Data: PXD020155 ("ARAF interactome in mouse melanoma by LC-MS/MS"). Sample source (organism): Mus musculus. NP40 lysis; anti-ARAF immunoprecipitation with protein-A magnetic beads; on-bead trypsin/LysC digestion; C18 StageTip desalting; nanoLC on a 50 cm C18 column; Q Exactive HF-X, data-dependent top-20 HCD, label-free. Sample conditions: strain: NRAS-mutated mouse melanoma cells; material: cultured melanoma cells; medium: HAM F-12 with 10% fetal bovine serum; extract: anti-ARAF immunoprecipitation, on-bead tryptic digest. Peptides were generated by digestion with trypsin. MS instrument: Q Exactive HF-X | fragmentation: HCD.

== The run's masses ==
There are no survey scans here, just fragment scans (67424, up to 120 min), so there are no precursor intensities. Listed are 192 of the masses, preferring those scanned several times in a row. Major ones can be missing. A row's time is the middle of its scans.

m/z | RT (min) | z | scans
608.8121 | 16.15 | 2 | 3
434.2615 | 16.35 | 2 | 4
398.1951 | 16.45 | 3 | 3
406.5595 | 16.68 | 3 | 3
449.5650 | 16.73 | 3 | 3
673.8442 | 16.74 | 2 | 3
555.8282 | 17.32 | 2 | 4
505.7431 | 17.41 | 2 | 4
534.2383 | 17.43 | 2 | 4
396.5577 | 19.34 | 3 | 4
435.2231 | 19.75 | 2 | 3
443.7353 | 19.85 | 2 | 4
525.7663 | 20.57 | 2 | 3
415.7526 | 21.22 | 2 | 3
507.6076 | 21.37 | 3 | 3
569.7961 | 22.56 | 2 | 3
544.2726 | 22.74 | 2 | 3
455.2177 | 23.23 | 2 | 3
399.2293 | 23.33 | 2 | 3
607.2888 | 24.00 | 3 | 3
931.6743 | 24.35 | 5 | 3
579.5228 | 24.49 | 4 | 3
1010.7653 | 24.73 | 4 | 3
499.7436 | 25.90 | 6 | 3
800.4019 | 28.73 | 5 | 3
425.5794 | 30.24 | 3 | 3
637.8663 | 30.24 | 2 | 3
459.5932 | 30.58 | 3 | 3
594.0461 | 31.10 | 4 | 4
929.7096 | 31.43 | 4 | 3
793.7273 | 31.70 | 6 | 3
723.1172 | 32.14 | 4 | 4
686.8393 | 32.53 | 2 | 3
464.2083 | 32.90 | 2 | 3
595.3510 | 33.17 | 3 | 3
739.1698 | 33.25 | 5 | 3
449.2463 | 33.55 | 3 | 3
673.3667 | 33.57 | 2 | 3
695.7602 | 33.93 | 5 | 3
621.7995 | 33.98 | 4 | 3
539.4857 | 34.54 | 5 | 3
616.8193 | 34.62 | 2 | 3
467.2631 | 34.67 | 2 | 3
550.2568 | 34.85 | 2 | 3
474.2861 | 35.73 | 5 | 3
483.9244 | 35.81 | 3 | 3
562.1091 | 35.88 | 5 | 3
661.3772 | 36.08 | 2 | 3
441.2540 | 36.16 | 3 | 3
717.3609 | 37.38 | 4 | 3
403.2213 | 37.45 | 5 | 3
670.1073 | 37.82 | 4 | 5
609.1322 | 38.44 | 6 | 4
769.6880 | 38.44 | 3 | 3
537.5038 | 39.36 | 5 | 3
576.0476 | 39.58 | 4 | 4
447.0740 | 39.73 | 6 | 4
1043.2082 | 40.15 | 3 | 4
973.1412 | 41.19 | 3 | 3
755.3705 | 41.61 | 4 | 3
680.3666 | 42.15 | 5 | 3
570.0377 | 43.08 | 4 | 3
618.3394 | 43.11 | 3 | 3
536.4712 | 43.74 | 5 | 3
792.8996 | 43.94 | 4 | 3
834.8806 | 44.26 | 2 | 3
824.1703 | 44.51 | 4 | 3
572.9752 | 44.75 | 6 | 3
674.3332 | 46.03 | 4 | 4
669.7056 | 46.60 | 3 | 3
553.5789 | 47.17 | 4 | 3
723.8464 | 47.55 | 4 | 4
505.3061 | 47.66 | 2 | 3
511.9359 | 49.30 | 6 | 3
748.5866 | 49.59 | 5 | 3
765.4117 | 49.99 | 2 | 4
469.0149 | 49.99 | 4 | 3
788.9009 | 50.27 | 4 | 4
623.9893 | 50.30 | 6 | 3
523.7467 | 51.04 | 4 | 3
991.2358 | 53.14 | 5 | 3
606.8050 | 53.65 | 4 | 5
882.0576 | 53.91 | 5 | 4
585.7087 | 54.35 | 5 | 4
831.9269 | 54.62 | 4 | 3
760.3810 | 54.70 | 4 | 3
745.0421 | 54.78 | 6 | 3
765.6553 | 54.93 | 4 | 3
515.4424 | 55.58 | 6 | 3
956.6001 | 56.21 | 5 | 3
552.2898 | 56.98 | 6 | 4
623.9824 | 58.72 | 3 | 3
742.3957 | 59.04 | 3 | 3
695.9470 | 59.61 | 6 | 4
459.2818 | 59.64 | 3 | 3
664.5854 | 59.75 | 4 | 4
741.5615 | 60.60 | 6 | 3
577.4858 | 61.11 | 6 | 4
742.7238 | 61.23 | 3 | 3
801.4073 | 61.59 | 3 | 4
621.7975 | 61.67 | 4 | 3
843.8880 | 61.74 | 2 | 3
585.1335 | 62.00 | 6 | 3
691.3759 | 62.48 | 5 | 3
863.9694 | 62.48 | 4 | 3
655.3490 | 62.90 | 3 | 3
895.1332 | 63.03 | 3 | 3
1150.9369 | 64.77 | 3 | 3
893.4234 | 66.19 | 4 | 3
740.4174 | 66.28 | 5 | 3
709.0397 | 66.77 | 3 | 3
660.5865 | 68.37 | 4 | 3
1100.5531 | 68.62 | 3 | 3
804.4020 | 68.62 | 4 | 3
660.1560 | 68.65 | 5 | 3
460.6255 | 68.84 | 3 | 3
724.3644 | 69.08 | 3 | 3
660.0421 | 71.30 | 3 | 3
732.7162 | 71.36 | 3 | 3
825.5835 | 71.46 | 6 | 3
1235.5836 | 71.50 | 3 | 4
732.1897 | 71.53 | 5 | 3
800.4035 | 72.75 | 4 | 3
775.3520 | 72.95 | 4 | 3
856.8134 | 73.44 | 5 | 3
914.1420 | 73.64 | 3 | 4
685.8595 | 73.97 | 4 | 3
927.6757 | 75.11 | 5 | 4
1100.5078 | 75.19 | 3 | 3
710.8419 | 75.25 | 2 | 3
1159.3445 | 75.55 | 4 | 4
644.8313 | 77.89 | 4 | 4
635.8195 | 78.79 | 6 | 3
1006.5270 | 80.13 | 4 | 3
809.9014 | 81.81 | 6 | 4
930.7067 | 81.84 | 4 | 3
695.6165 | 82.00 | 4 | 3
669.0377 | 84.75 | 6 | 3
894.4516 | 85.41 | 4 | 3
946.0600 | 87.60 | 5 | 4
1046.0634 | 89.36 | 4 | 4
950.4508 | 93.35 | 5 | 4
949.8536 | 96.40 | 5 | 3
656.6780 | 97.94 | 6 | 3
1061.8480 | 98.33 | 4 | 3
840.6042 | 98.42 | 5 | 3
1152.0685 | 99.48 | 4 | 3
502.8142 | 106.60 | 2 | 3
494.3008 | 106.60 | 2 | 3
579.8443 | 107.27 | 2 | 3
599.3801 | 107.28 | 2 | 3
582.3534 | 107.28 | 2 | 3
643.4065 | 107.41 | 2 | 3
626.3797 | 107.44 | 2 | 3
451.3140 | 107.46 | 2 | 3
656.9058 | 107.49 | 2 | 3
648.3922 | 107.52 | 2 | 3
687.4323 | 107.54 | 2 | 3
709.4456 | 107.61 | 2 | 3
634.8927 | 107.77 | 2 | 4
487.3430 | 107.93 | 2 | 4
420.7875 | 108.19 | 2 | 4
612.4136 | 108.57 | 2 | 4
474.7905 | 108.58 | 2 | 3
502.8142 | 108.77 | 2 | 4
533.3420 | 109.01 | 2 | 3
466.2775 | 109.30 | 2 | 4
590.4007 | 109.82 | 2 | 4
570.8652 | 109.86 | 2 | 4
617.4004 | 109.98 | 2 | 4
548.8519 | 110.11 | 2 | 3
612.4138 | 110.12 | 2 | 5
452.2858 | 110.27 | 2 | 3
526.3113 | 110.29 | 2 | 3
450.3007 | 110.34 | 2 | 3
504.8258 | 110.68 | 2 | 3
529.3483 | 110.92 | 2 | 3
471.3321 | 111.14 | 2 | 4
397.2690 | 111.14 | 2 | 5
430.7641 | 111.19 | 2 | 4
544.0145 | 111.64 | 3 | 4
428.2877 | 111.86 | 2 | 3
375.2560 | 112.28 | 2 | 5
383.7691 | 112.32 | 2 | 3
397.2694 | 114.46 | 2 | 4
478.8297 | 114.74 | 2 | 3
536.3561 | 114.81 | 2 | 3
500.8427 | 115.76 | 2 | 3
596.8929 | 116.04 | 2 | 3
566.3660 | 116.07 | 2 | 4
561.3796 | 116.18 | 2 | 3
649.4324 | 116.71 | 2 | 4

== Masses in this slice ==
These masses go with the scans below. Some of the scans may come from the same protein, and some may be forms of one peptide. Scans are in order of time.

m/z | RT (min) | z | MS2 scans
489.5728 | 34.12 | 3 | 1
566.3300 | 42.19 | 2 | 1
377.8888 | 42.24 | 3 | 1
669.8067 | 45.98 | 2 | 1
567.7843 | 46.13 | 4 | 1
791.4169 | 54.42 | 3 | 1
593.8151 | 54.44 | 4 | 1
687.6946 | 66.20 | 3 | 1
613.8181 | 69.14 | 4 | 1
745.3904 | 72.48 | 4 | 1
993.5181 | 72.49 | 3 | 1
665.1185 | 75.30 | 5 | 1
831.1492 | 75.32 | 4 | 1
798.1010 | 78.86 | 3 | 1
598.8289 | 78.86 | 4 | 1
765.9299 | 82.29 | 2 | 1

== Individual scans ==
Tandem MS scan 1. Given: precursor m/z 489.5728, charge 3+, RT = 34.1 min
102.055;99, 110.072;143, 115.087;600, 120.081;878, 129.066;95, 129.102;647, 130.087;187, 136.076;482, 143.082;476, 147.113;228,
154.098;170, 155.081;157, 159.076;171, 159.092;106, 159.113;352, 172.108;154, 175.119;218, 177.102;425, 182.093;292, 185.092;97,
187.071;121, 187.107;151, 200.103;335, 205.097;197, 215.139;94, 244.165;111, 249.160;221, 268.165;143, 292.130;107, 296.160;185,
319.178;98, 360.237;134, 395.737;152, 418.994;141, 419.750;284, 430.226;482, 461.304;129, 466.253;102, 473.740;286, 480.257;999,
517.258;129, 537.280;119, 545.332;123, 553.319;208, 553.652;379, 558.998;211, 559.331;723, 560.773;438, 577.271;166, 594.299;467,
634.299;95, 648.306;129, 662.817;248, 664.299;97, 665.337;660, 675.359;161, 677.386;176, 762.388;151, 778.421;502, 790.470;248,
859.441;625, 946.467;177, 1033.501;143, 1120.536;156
Peak identities: 102.055 -> immonium E, 115.087 -> a2, 120.081 -> immonium F, 129.102 -> y1-H2O, 130.087 -> y1-NH3, 143.082 -> b2, 147.113 -> y1, 159.092 -> immonium W, 172.108 -> a3, 182.093 -> b3-H2O, 200.103 -> b3, 292.130 -> int(GFS), 360.237 -> y3, 430.226 -> y7^2, 473.740 -> y8^2, 517.258 -> y9^2, 560.773 -> y10^2, 634.299 -> y11^2, 662.817 -> y12^2, 675.359 -> y5, 762.388 -> y6, 859.441 -> y7, 946.467 -> y8, 1033.501 -> y9, 1120.536 -> y10
Ranked matches:
  AAGFSSSPSWEGRK - confident, 99%
Protein: ATP-dependent RNA helicase DHX29 (Dhx29, Q6PGC1)

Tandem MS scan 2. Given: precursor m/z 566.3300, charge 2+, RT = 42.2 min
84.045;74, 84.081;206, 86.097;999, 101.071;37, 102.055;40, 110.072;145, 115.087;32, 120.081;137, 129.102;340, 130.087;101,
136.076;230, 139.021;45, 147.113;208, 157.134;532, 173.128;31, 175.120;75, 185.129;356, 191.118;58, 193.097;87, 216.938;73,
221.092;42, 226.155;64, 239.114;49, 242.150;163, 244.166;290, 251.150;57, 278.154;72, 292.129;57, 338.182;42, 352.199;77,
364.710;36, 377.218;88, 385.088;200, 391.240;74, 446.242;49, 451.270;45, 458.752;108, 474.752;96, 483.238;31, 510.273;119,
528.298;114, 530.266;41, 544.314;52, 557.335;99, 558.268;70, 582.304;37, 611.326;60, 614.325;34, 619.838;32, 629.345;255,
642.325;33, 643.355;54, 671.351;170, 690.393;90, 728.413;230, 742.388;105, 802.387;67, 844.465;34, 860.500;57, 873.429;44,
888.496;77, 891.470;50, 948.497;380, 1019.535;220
Peak identities: 84.081 -> immonium K-NH3, 86.097 -> immonium L/I, 129.102 -> y1-H2O, 130.087 -> y1-NH3, 136.076 -> immonium Y, 147.113 -> y1, 226.155 -> y2-H2O, 244.166 -> y2, 557.335 -> p-H2O^2, 690.393 -> b6, 860.500 -> a8, 888.496 -> b8
Ranked matches:
  GLRYSLPTPK - fairly confident, 90%
Protein: RNA-binding protein NOB1 (Nob1, Q8BW10)

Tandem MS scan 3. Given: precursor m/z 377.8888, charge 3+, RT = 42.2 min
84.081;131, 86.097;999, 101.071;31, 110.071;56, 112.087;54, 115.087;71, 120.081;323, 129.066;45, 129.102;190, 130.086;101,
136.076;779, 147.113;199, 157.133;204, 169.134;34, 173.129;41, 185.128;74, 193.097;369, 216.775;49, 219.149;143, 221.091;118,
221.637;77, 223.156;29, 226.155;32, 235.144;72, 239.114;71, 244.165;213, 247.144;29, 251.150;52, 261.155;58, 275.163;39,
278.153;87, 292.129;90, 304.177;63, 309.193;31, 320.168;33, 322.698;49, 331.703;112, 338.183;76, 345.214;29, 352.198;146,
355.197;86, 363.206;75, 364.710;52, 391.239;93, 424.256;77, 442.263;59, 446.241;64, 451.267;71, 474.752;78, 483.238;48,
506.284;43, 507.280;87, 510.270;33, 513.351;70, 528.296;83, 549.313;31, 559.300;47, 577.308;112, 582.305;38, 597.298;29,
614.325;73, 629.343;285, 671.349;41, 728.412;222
Peak identities: 84.081 -> immonium K-NH3, 86.097 -> immonium L/I, 112.087 -> immonium R-NH3, 129.102 -> y1-H2O, 130.086 -> y1-NH3, 136.076 -> immonium Y, 147.113 -> y1, 221.637 -> y4^2, 226.155 -> y2-H2O, 244.165 -> y2, 345.214 -> y3, 424.256 -> y4-H2O, 442.263 -> y4, 549.313 -> a5, 559.300 -> b5-H2O, 577.308 -> b5
Ranked matches:
  GLRYSLPTPK - confident, 99%
Protein: RNA-binding protein NOB1 (Nob1, Q8BW10)

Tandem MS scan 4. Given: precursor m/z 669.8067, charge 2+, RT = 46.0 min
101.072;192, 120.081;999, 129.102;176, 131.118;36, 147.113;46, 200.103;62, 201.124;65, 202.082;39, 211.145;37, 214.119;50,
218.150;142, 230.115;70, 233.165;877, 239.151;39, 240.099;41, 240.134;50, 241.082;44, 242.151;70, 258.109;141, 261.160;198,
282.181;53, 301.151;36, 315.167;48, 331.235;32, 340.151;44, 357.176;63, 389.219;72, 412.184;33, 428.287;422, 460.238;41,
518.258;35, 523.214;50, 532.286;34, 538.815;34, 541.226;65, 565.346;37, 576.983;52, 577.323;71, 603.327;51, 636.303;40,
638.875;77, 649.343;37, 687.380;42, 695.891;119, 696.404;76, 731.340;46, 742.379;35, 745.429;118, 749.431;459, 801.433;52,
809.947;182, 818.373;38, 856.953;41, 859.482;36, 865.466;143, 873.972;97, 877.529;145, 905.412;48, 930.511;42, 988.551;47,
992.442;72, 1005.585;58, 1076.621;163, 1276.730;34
Compared with scan 1, the neutral mass is about 128.10 Da lighter. The peaks in common include that scan's b3. Moved by the same mass: that scan's y7 to 731.340 (y6 here), y8 to 818.373 (y7 here), y9 to 905.412 (y8 here), y10 to 992.442 (y9 here).
Peak identities: 120.081 -> immonium F, 200.103 -> b3, 357.176 -> y6-H2O^2, 731.340 -> y6, 818.373 -> y7, 905.412 -> y8, 992.442 -> y9
Ranked matches:
  AAGFSSSPSWEGR - fairly confident, 90%
Protein: ATP-dependent RNA helicase DHX29 (Dhx29, Q6PGC1)
Likely co-fragmented peptide: FLQEVNSLAQKPSHPLAK (3+), giving 147.113 -> y1, 218.150 -> y2, 261.160 -> b2, 331.235 -> y3, 389.219 -> b3, 428.287 -> y4, 518.258 -> b4, 565.346 -> y5, 749.431 -> y7, 877.529 -> y8, 1005.585 -> y9, 1076.621 -> y10, 1276.730 -> y12

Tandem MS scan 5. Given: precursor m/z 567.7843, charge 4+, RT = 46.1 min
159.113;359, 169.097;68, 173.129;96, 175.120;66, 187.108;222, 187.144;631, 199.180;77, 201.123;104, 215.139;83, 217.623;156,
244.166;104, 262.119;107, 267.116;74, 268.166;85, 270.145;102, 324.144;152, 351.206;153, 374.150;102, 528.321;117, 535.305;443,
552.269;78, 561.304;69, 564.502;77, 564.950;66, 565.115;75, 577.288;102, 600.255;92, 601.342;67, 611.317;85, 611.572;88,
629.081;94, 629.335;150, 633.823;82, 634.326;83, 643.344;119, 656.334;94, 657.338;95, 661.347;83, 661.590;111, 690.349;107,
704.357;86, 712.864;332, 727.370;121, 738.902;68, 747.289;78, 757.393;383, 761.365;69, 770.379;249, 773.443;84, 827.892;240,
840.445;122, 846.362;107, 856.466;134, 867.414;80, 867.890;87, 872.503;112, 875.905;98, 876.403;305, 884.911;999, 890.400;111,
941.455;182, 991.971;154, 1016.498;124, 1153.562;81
Peak identities: 159.113 -> a2, 169.097 -> b2-H2O, 173.129 -> int(VT-CO), 187.108 -> b2, 187.144 -> int(TI-CO), 201.123 -> int(VT), 215.139 -> int(TI), 244.166 -> y2, 268.166 -> b3-H2O, 552.269 -> y14^3, 577.288 -> y9^2, 601.342 -> y5, 633.823 -> y10^2, 634.326 -> y10^2+i, 704.357 -> y12-NH3^2, 712.864 -> y12^2, 761.365 -> y13-H2O^2, 770.379 -> y13^2, 827.892 -> y14^2, 875.905 -> y15-H2O^2, 876.403 -> y15-NH3^2, 884.911 -> y15^2, 941.455 -> y16^2, 991.971 -> y17^2, 1016.498 -> y8, 1153.562 -> y9
Ranked matches:
  VSVTINDDGTLHMHFSRNPK - confident, 99%
Protein: RNA-binding protein NOB1 (Nob1, Q8BW10)

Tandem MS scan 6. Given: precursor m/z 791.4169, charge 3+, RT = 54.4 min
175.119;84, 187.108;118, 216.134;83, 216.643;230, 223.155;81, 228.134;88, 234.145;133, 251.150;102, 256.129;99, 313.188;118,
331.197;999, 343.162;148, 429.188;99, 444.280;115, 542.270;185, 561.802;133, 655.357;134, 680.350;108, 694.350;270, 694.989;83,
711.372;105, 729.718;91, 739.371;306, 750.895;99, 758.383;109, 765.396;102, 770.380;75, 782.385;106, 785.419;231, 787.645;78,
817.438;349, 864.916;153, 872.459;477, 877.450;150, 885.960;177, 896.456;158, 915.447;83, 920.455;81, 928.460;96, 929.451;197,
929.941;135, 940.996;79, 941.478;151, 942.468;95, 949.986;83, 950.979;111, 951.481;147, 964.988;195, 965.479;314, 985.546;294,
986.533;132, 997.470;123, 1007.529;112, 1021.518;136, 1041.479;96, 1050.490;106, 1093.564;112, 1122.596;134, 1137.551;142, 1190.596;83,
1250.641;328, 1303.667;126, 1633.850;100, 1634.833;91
Peak identities: 187.108 -> b2, 216.134 -> y2-H2O, 223.155 -> int(LH-CO), 234.145 -> y2, 251.150 -> int(LH), 256.129 -> b3-H2O, 313.188 -> y3-H2O, 331.197 -> y3, 343.162 -> b4-H2O, 429.188 -> int(SGFH), 444.280 -> y4, 561.802 -> y10^2, 694.350 -> b13^2, 711.372 -> y6-NH3, 739.371 -> b7, 750.895 -> b14^2, 785.419 -> y7, 817.438 -> y15^2, 872.459 -> y8, 877.450 -> y16-NH3^2, 885.960 -> y16^2, 896.456 -> b17^2, 940.996 -> y17-H2O^2, 941.478 -> y17-NH3^2, 949.986 -> y17^2, 964.988 -> b18^2, 965.479 -> b9, 985.546 -> y9, 1021.518 -> b19^2, 1093.564 -> y20^2, 1122.596 -> y10, 1137.551 -> b11, 1250.641 -> b12, 1633.850 -> y15
Ranked matches:
  VSSSIQHPETALHISGFHLPSK - confident, 99%
Protein: RNA-binding protein NOB1 (Nob1, Q8BW10)

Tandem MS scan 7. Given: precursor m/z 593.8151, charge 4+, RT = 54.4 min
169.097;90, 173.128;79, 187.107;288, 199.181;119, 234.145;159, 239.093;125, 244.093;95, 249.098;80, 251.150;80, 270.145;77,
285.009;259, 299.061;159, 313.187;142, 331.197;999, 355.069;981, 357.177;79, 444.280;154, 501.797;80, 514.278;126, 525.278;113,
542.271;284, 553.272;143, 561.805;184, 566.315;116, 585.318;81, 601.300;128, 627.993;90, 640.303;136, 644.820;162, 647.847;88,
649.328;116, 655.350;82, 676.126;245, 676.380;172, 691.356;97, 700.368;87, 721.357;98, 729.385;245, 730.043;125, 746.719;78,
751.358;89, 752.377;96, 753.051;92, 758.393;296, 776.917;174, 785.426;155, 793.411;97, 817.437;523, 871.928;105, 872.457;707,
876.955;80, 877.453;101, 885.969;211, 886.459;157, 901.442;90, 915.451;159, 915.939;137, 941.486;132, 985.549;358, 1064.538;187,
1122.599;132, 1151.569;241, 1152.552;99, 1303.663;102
Same neutral mass as scan 6, at another charge and at about the same time. The peaks in common include scan 6's y4, y7, y8, y9, y10, y10^2, y15^2 and y16^2.
Peak identities: 169.097 -> b2-H2O, 187.107 -> b2, 234.145 -> y2, 251.150 -> int(LH), 313.187 -> y3-H2O, 331.197 -> y3, 444.280 -> y4, 561.805 -> y10^2, 649.328 -> int(PETALH), 700.368 -> y19^3, 721.357 -> b7-H2O, 729.385 -> y20^3, 758.393 -> y21^3, 785.426 -> y7, 817.437 -> y15^2, 872.457 -> y8, 876.955 -> y16-H2O^2, 877.453 -> y16-NH3^2, 885.969 -> y16^2, 941.486 -> y17-NH3^2, 985.549 -> y9, 1122.599 -> y10
Ranked matches:
  VSSSIQHPETALHISGFHLPSK - confident, 99%
Protein: RNA-binding protein NOB1 (Nob1, Q8BW10)

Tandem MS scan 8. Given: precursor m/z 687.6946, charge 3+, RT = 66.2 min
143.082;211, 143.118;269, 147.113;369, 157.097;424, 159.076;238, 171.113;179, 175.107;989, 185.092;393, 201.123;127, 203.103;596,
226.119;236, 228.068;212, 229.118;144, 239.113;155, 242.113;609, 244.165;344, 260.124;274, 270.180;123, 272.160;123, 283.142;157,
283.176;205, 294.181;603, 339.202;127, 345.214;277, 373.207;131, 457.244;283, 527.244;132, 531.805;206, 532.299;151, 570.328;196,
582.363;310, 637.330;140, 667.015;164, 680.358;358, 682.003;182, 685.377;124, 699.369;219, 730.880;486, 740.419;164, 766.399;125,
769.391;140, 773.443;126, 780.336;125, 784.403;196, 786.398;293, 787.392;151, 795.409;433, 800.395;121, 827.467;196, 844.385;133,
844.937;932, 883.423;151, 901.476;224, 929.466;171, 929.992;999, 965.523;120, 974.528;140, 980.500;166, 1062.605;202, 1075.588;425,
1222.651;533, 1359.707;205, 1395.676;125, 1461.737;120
Peak identities: 143.118 -> int(GI-CO), 147.113 -> y1, 159.076 -> int(TG), 171.113 -> int(GI), 175.107 -> a2, 185.092 -> b2-H2O, 201.123 -> int(VE-CO), 203.103 -> b2, 229.118 -> int(VE), 239.113 -> int(TH), 242.113 -> b3-H2O, 260.124 -> b3, 270.180 -> int(GIV), 272.160 -> int(TGI), 294.181 -> y2, 345.214 -> a4, 373.207 -> b4, 457.244 -> y3, 570.328 -> y4, 680.358 -> y10^2, 699.369 -> y5, 730.880 -> y11^2, 786.398 -> y12-H2O^2, 795.409 -> y12^2, 827.467 -> y6, 844.937 -> y13^2, 901.476 -> y14^2, 929.992 -> y15^2, 974.528 -> y7, 1075.588 -> y8, 1222.651 -> y9, 1359.707 -> y10
Ranked matches:
  TTGIVETHFTFKELYFK - confident, 99%
Protein: Guanine nucleotide-binding protein G(i) subunit alpha-3 (Gnai3, Q9DC51)

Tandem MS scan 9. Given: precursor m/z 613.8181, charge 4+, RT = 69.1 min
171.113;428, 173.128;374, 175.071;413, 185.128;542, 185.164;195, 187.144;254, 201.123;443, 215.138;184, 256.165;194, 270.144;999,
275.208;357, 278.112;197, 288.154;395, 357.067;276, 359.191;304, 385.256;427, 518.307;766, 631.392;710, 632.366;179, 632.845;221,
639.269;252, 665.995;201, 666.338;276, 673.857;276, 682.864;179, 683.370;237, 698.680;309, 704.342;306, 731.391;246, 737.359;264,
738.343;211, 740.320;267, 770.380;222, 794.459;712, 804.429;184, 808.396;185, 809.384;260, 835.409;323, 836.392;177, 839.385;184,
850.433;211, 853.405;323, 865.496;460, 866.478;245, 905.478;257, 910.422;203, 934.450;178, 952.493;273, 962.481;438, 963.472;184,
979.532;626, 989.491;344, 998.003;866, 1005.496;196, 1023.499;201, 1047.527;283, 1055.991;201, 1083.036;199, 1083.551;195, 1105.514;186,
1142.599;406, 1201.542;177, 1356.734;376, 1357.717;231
Peak identities: 171.113 -> int(AV), 173.128 -> int(SL-CO), 175.071 -> b2, 185.128 -> int(LA), 187.144 -> int(LT-CO), 201.123 -> int(SL), 215.138 -> int(LT), 270.144 -> b3-H2O, 275.208 -> y2, 278.112 -> int(YN), 288.154 -> b3, 359.191 -> b4, 518.307 -> y4, 631.392 -> y5, 698.680 -> y18^3, 737.359 -> b14^2, 794.459 -> y6, 865.496 -> y7, 962.481 -> y16^2, 979.532 -> y8, 989.491 -> y17-NH3^2, 998.003 -> y17^2, 1047.527 -> y18^2, 1083.036 -> y19^2, 1142.599 -> y9, 1356.734 -> y11
Ranked matches:
  SSLAVADSDHLTIYNAYLGWKK - confident, 99%
Protein: ATP-dependent RNA helicase DHX29 (Dhx29, Q6PGC1)

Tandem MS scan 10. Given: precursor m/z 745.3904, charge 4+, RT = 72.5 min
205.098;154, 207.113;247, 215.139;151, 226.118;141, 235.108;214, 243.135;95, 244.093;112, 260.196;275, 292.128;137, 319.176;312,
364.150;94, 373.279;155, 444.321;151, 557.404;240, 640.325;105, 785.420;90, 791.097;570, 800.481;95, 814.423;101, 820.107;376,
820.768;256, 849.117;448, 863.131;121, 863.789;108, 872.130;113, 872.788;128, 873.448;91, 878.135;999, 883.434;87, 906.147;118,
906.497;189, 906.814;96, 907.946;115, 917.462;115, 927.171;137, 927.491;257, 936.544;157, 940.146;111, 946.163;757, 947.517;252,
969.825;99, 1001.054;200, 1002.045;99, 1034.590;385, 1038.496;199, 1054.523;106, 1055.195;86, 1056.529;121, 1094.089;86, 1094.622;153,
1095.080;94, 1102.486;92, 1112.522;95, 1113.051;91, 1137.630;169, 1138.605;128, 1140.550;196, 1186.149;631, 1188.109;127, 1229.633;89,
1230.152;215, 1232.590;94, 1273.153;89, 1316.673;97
Relative to scan 1, this peptide measures about 1511.84 Da heavier. Shifted by that mass, divided by the ion's charge: that scan's y7^2 to 1186.149 (y21^2 here), y9^2 to 1273.153 (y23^2 here), y10^2 to 1316.673 (y24^2 here).
Peak identities: 205.098 -> int(GF), 207.113 -> int(FS-CO), 215.139 -> int(TL), 226.118 -> int(PQ), 235.108 -> int(FS), 244.093 -> int(QD), 260.196 -> y2, 292.128 -> int(GFS), 373.279 -> y3, 444.321 -> y4, 557.404 -> y5, 791.097 -> y21^3, 800.481 -> y7, 820.107 -> y22^3, 849.117 -> y23^3, 878.135 -> y24^3, 936.544 -> y17^2, 946.163 -> y26^3, 969.825 -> y27^3, 1001.054 -> y18^2, 1034.590 -> y9, 1094.089 -> y19^2, 1137.630 -> y20^2, 1186.149 -> y21^2, 1273.153 -> y23^2, 1316.673 -> y24^2
Ranked matches:
  AAGFSSSPSWEGRKGPQTLSFQDIALLK - confident, 99%
Protein: ATP-dependent RNA helicase DHX29 (Dhx29, Q6PGC1)

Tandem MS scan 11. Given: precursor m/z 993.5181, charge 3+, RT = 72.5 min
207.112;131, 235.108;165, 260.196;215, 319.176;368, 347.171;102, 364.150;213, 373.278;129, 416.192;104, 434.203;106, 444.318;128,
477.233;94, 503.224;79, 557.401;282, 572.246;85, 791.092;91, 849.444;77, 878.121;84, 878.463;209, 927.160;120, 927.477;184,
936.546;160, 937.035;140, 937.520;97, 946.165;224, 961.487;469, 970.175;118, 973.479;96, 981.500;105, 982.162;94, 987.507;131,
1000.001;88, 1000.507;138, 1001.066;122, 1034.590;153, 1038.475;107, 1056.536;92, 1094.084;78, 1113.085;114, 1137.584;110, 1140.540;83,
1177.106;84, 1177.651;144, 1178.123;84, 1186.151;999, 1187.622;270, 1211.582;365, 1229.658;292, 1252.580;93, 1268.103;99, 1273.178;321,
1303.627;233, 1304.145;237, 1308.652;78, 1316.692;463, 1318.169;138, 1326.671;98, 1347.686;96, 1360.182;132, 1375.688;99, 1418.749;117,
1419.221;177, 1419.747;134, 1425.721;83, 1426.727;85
Same neutral mass as scan 10, at another charge and at about the same time. The peaks in common include scan 10's y9, y17^2, y18^2, y19^2, y21^2, y23^2, y24^2 and y26^3.
Peak identities: 207.112 -> int(FS-CO), 235.108 -> int(FS), 260.196 -> y2, 319.176 -> a4, 347.171 -> b4, 373.278 -> y3, 416.192 -> b5-H2O, 434.203 -> b5, 444.318 -> y4, 503.224 -> b6-H2O, 557.401 -> y5, 936.546 -> y17^2, 946.165 -> y26^3, 987.507 -> p-H2O^3, 1001.066 -> y18^2, 1034.590 -> y9, 1094.084 -> y19^2, 1177.651 -> y21-NH3^2, 1186.151 -> y21^2, 1211.582 -> b23^2, 1229.658 -> y22^2, 1268.103 -> b24^2, 1273.178 -> y23^2, 1303.627 -> b25^2, 1316.692 -> y24^2, 1360.182 -> b26^2, 1418.749 -> y26^2
Ranked matches:
  AAGFSSSPSWEGRKGPQTLSFQDIALLK - fairly confident, 90%
Protein: ATP-dependent RNA helicase DHX29 (Dhx29, Q6PGC1)

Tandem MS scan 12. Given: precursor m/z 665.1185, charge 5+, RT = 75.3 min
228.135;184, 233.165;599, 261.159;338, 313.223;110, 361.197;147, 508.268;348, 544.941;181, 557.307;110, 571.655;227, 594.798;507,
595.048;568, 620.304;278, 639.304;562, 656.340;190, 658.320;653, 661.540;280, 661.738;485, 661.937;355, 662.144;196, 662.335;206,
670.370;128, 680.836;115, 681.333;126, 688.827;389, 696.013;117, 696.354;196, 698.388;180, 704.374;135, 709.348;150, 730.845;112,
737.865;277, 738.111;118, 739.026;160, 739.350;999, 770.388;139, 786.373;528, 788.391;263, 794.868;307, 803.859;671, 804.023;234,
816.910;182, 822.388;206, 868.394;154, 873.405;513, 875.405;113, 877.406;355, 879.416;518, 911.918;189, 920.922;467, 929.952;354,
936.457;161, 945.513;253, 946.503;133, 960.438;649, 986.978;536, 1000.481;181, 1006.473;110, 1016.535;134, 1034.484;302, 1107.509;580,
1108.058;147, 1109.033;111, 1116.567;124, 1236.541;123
Peak identities: 361.197 -> y2, 508.268 -> y3, 544.941 -> b16^3, 620.304 -> b18^3, 639.304 -> y4, 658.320 -> b19^3, 696.013 -> b20^3, 696.354 -> b20^3+i, 739.026 -> b21^3, 786.373 -> y5, 788.391 -> b15^2, 816.910 -> b16^2, 873.405 -> y6, 929.952 -> b18^2, 960.438 -> y7, 986.978 -> b19^2, 1107.509 -> y8, 1236.541 -> y9
Ranked matches:
  SKPLQEAVDRGHAADGPENLEFSSFMFWR - fairly confident, 90%
Protein: RNA-binding protein NOB1 (Nob1, Q8BW10)

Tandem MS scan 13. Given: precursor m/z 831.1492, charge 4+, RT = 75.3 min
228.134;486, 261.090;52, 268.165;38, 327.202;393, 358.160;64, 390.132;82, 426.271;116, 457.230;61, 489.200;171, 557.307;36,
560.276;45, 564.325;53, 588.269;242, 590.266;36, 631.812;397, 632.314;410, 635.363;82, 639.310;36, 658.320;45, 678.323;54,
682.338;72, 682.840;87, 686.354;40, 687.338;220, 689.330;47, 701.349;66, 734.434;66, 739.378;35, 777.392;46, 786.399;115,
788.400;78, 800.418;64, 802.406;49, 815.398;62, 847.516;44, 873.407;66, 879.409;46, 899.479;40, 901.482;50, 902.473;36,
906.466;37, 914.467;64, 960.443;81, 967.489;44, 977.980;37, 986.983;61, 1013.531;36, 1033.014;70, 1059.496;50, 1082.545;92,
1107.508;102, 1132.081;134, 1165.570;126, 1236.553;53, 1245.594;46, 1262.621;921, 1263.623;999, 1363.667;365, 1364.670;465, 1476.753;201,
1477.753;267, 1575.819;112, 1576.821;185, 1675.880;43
Same neutral mass as scan 12, in a different charge state and at about the same time. Recurring here: that scan's b15^2, b19^2, b19^3, y4, y6, y7, y8 and y9.
Peak identities: 426.271 -> b4, 639.310 -> y4, 658.320 -> b19^3, 686.354 -> b13-H2O^2, 788.400 -> b15^2, 873.407 -> y6, 960.443 -> y7, 977.980 -> b19-H2O^2, 986.983 -> b19^2, 1107.508 -> y8, 1236.553 -> y9, 1575.819 -> b15, 1576.821 -> b15+i
Ranked matches:
  SKPLQEAVDRGHAADGPENLEFSSFMFWR - fairly confident, 90%
Protein: RNA-binding protein NOB1 (Nob1, Q8BW10)
Likely co-fragmented peptide: NIVVMEEVVITPPYQVENCKGK (3+), giving 228.134 -> b2, 327.202 -> b3, 678.323 -> y6, 777.392 -> y7, 815.398 -> b7, 914.467 -> b8, 1013.531 -> b9, 1165.570 -> y10, 1262.621 -> y11, 1363.667 -> y12, 1476.753 -> y13

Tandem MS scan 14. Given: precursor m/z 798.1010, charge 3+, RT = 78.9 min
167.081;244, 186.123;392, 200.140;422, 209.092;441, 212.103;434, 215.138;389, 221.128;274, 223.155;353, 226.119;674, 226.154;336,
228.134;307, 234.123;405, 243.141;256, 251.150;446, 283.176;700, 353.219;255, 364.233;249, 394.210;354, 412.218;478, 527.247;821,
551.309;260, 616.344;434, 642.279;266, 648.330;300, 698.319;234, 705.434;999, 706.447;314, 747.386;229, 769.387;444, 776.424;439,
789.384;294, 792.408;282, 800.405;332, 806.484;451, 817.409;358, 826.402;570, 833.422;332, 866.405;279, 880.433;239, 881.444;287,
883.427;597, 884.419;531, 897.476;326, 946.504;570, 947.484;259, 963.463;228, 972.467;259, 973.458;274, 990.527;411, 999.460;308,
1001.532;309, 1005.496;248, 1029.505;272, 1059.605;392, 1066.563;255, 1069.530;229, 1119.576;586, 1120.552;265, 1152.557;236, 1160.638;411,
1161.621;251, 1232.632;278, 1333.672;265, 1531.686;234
Peak identities: 234.123 -> a2, 648.330 -> y5, 776.424 -> y6, 833.422 -> b7, 946.504 -> b8, 990.527 -> y8, 1001.532 -> b17^2, 1059.605 -> b9, 1119.576 -> y9, 1160.638 -> b10, 1232.632 -> y10
Ranked matches:
  NFLNRTSLLTLEDVKQELMK - fairly confident, 90%
Protein: ATP-dependent RNA helicase DHX29 (Dhx29, Q6PGC1)

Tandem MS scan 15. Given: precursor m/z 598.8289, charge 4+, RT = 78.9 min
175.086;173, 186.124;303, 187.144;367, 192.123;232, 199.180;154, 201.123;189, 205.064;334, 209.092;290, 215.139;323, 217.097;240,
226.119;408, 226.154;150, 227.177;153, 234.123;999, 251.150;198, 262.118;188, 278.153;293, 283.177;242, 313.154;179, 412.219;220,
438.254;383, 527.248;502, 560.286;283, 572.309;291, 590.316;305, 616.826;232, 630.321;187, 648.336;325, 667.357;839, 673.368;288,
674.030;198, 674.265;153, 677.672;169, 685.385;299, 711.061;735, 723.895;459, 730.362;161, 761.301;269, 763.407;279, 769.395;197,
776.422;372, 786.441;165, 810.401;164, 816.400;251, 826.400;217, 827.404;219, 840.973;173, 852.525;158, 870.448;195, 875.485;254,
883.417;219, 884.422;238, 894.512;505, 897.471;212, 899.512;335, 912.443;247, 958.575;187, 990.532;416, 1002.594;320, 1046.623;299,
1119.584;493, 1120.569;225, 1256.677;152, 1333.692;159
The same neutral mass as scan 14, in a different charge state and at about the same time. The peaks in common include that scan's y5, y6, y8 and y9.
Peak identities: 187.144 -> int(LT-CO), 201.123 -> int(SL), 215.139 -> int(LT), 234.123 -> a2, 262.118 -> b2, 278.153 -> y2, 438.254 -> y7^2, 560.286 -> y9^2, 572.309 -> b10-NH3^2, 616.826 -> y10^2, 630.321 -> y5-H2O, 648.336 -> y5, 667.357 -> y11^2, 673.368 -> y17^3, 711.061 -> y18^3, 723.895 -> y12^2, 776.422 -> y6, 816.400 -> b7-NH3, 875.485 -> y7, 990.532 -> y8, 1119.584 -> y9, 1256.677 -> b11-NH3, 1333.692 -> y11
Ranked matches:
  NFLNRTSLLTLEDVKQELMK - confident, 99%
Protein: ATP-dependent RNA helicase DHX29 (Dhx29, Q6PGC1)

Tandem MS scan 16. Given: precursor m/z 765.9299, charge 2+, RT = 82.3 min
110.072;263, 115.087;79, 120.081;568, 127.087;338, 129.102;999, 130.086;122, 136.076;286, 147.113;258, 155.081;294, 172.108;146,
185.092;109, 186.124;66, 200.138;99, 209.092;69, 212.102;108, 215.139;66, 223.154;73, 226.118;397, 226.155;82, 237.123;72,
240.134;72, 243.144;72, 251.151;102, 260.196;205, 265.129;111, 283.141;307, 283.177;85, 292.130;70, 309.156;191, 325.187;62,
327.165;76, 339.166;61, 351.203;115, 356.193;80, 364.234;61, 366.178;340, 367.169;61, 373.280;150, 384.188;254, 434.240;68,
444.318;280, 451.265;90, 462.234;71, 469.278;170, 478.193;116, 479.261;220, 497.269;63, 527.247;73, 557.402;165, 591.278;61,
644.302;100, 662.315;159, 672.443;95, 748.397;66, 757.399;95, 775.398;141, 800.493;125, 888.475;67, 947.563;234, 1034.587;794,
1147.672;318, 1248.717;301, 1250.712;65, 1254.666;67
Compared with scan 11, the neutral mass is about 1447.69 Da lighter. The peaks in common include scan 11's y2, y3, y4, y5 and y9.
Peak identities: 120.081 -> immonium F, 127.087 -> a2, 129.102 -> y1-H2O, 130.086 -> y1-NH3, 147.113 -> y1, 155.081 -> b2, 215.139 -> int(TL), 226.118 -> int(PQ), 260.196 -> y2, 265.129 -> b3-H2O, 283.141 -> b3, 309.156 -> int(PQT-H2O), 327.165 -> int(PQT), 356.193 -> a4, 366.178 -> b4-H2O, 373.280 -> y3, 384.188 -> b4, 444.318 -> y4, 469.278 -> a5, 478.193 -> int(SFQD), 479.261 -> b5-H2O, 497.269 -> b5, 557.402 -> y5, 800.493 -> y7, 947.563 -> y8, 1034.587 -> y9, 1147.672 -> y10, 1248.717 -> y11
Ranked matches:
  GPQTLSFQDIALLK - confident, 99%
Protein: ATP-dependent RNA helicase DHX29 (Dhx29, Q6PGC1)

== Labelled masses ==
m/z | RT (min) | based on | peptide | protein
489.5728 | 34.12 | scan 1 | AAGFSSSPSWEGRK | Dhx29
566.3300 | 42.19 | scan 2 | GLRYSLPTPK | Nob1
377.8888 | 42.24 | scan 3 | GLRYSLPTPK | Nob1
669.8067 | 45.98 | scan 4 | AAGFSSSPSWEGR | Dhx29
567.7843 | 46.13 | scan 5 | VSVTINDDGTLHMHFSRNPK | Nob1
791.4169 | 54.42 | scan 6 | VSSSIQHPETALHISGFHLPSK | Nob1
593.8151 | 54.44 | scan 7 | VSSSIQHPETALHISGFHLPSK | Nob1
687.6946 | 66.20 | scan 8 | TTGIVETHFTFKELYFK | Gnai3
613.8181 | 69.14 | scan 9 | SSLAVADSDHLTIYNAYLGWKK | Dhx29
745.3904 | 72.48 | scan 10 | AAGFSSSPSWEGRKGPQTLSFQDIALLK | Dhx29
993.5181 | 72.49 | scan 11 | AAGFSSSPSWEGRKGPQTLSFQDIALLK | Dhx29
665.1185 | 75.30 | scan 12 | SKPLQEAVDRGHAADGPENLEFSSFMFWR | Nob1
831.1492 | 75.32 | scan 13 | SKPLQEAVDRGHAADGPENLEFSSFMFWR | Nob1
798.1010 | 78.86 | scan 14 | NFLNRTSLLTLEDVKQELMK | Dhx29
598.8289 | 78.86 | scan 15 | NFLNRTSLLTLEDVKQELMK | Dhx29
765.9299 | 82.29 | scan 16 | GPQTLSFQDIALLK | Dhx29

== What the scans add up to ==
- Scans 1, 4, 9, 10, 11, 14, 15 and 16: 6 peptides of ATP-dependent RNA helicase DHX29 (Dhx29, Q6PGC1). These scans cover residues 1125-1146, 1163-1182 and 1186-1213 of its 1365 residues.
- Scans 2, 3, 5, 6, 7, 12 and 13: 4 peptides of RNA-binding protein NOB1 (Nob1, Q8BW10). These scans cover residues 112-162, 287-306 and 312-321 of its 403 residues.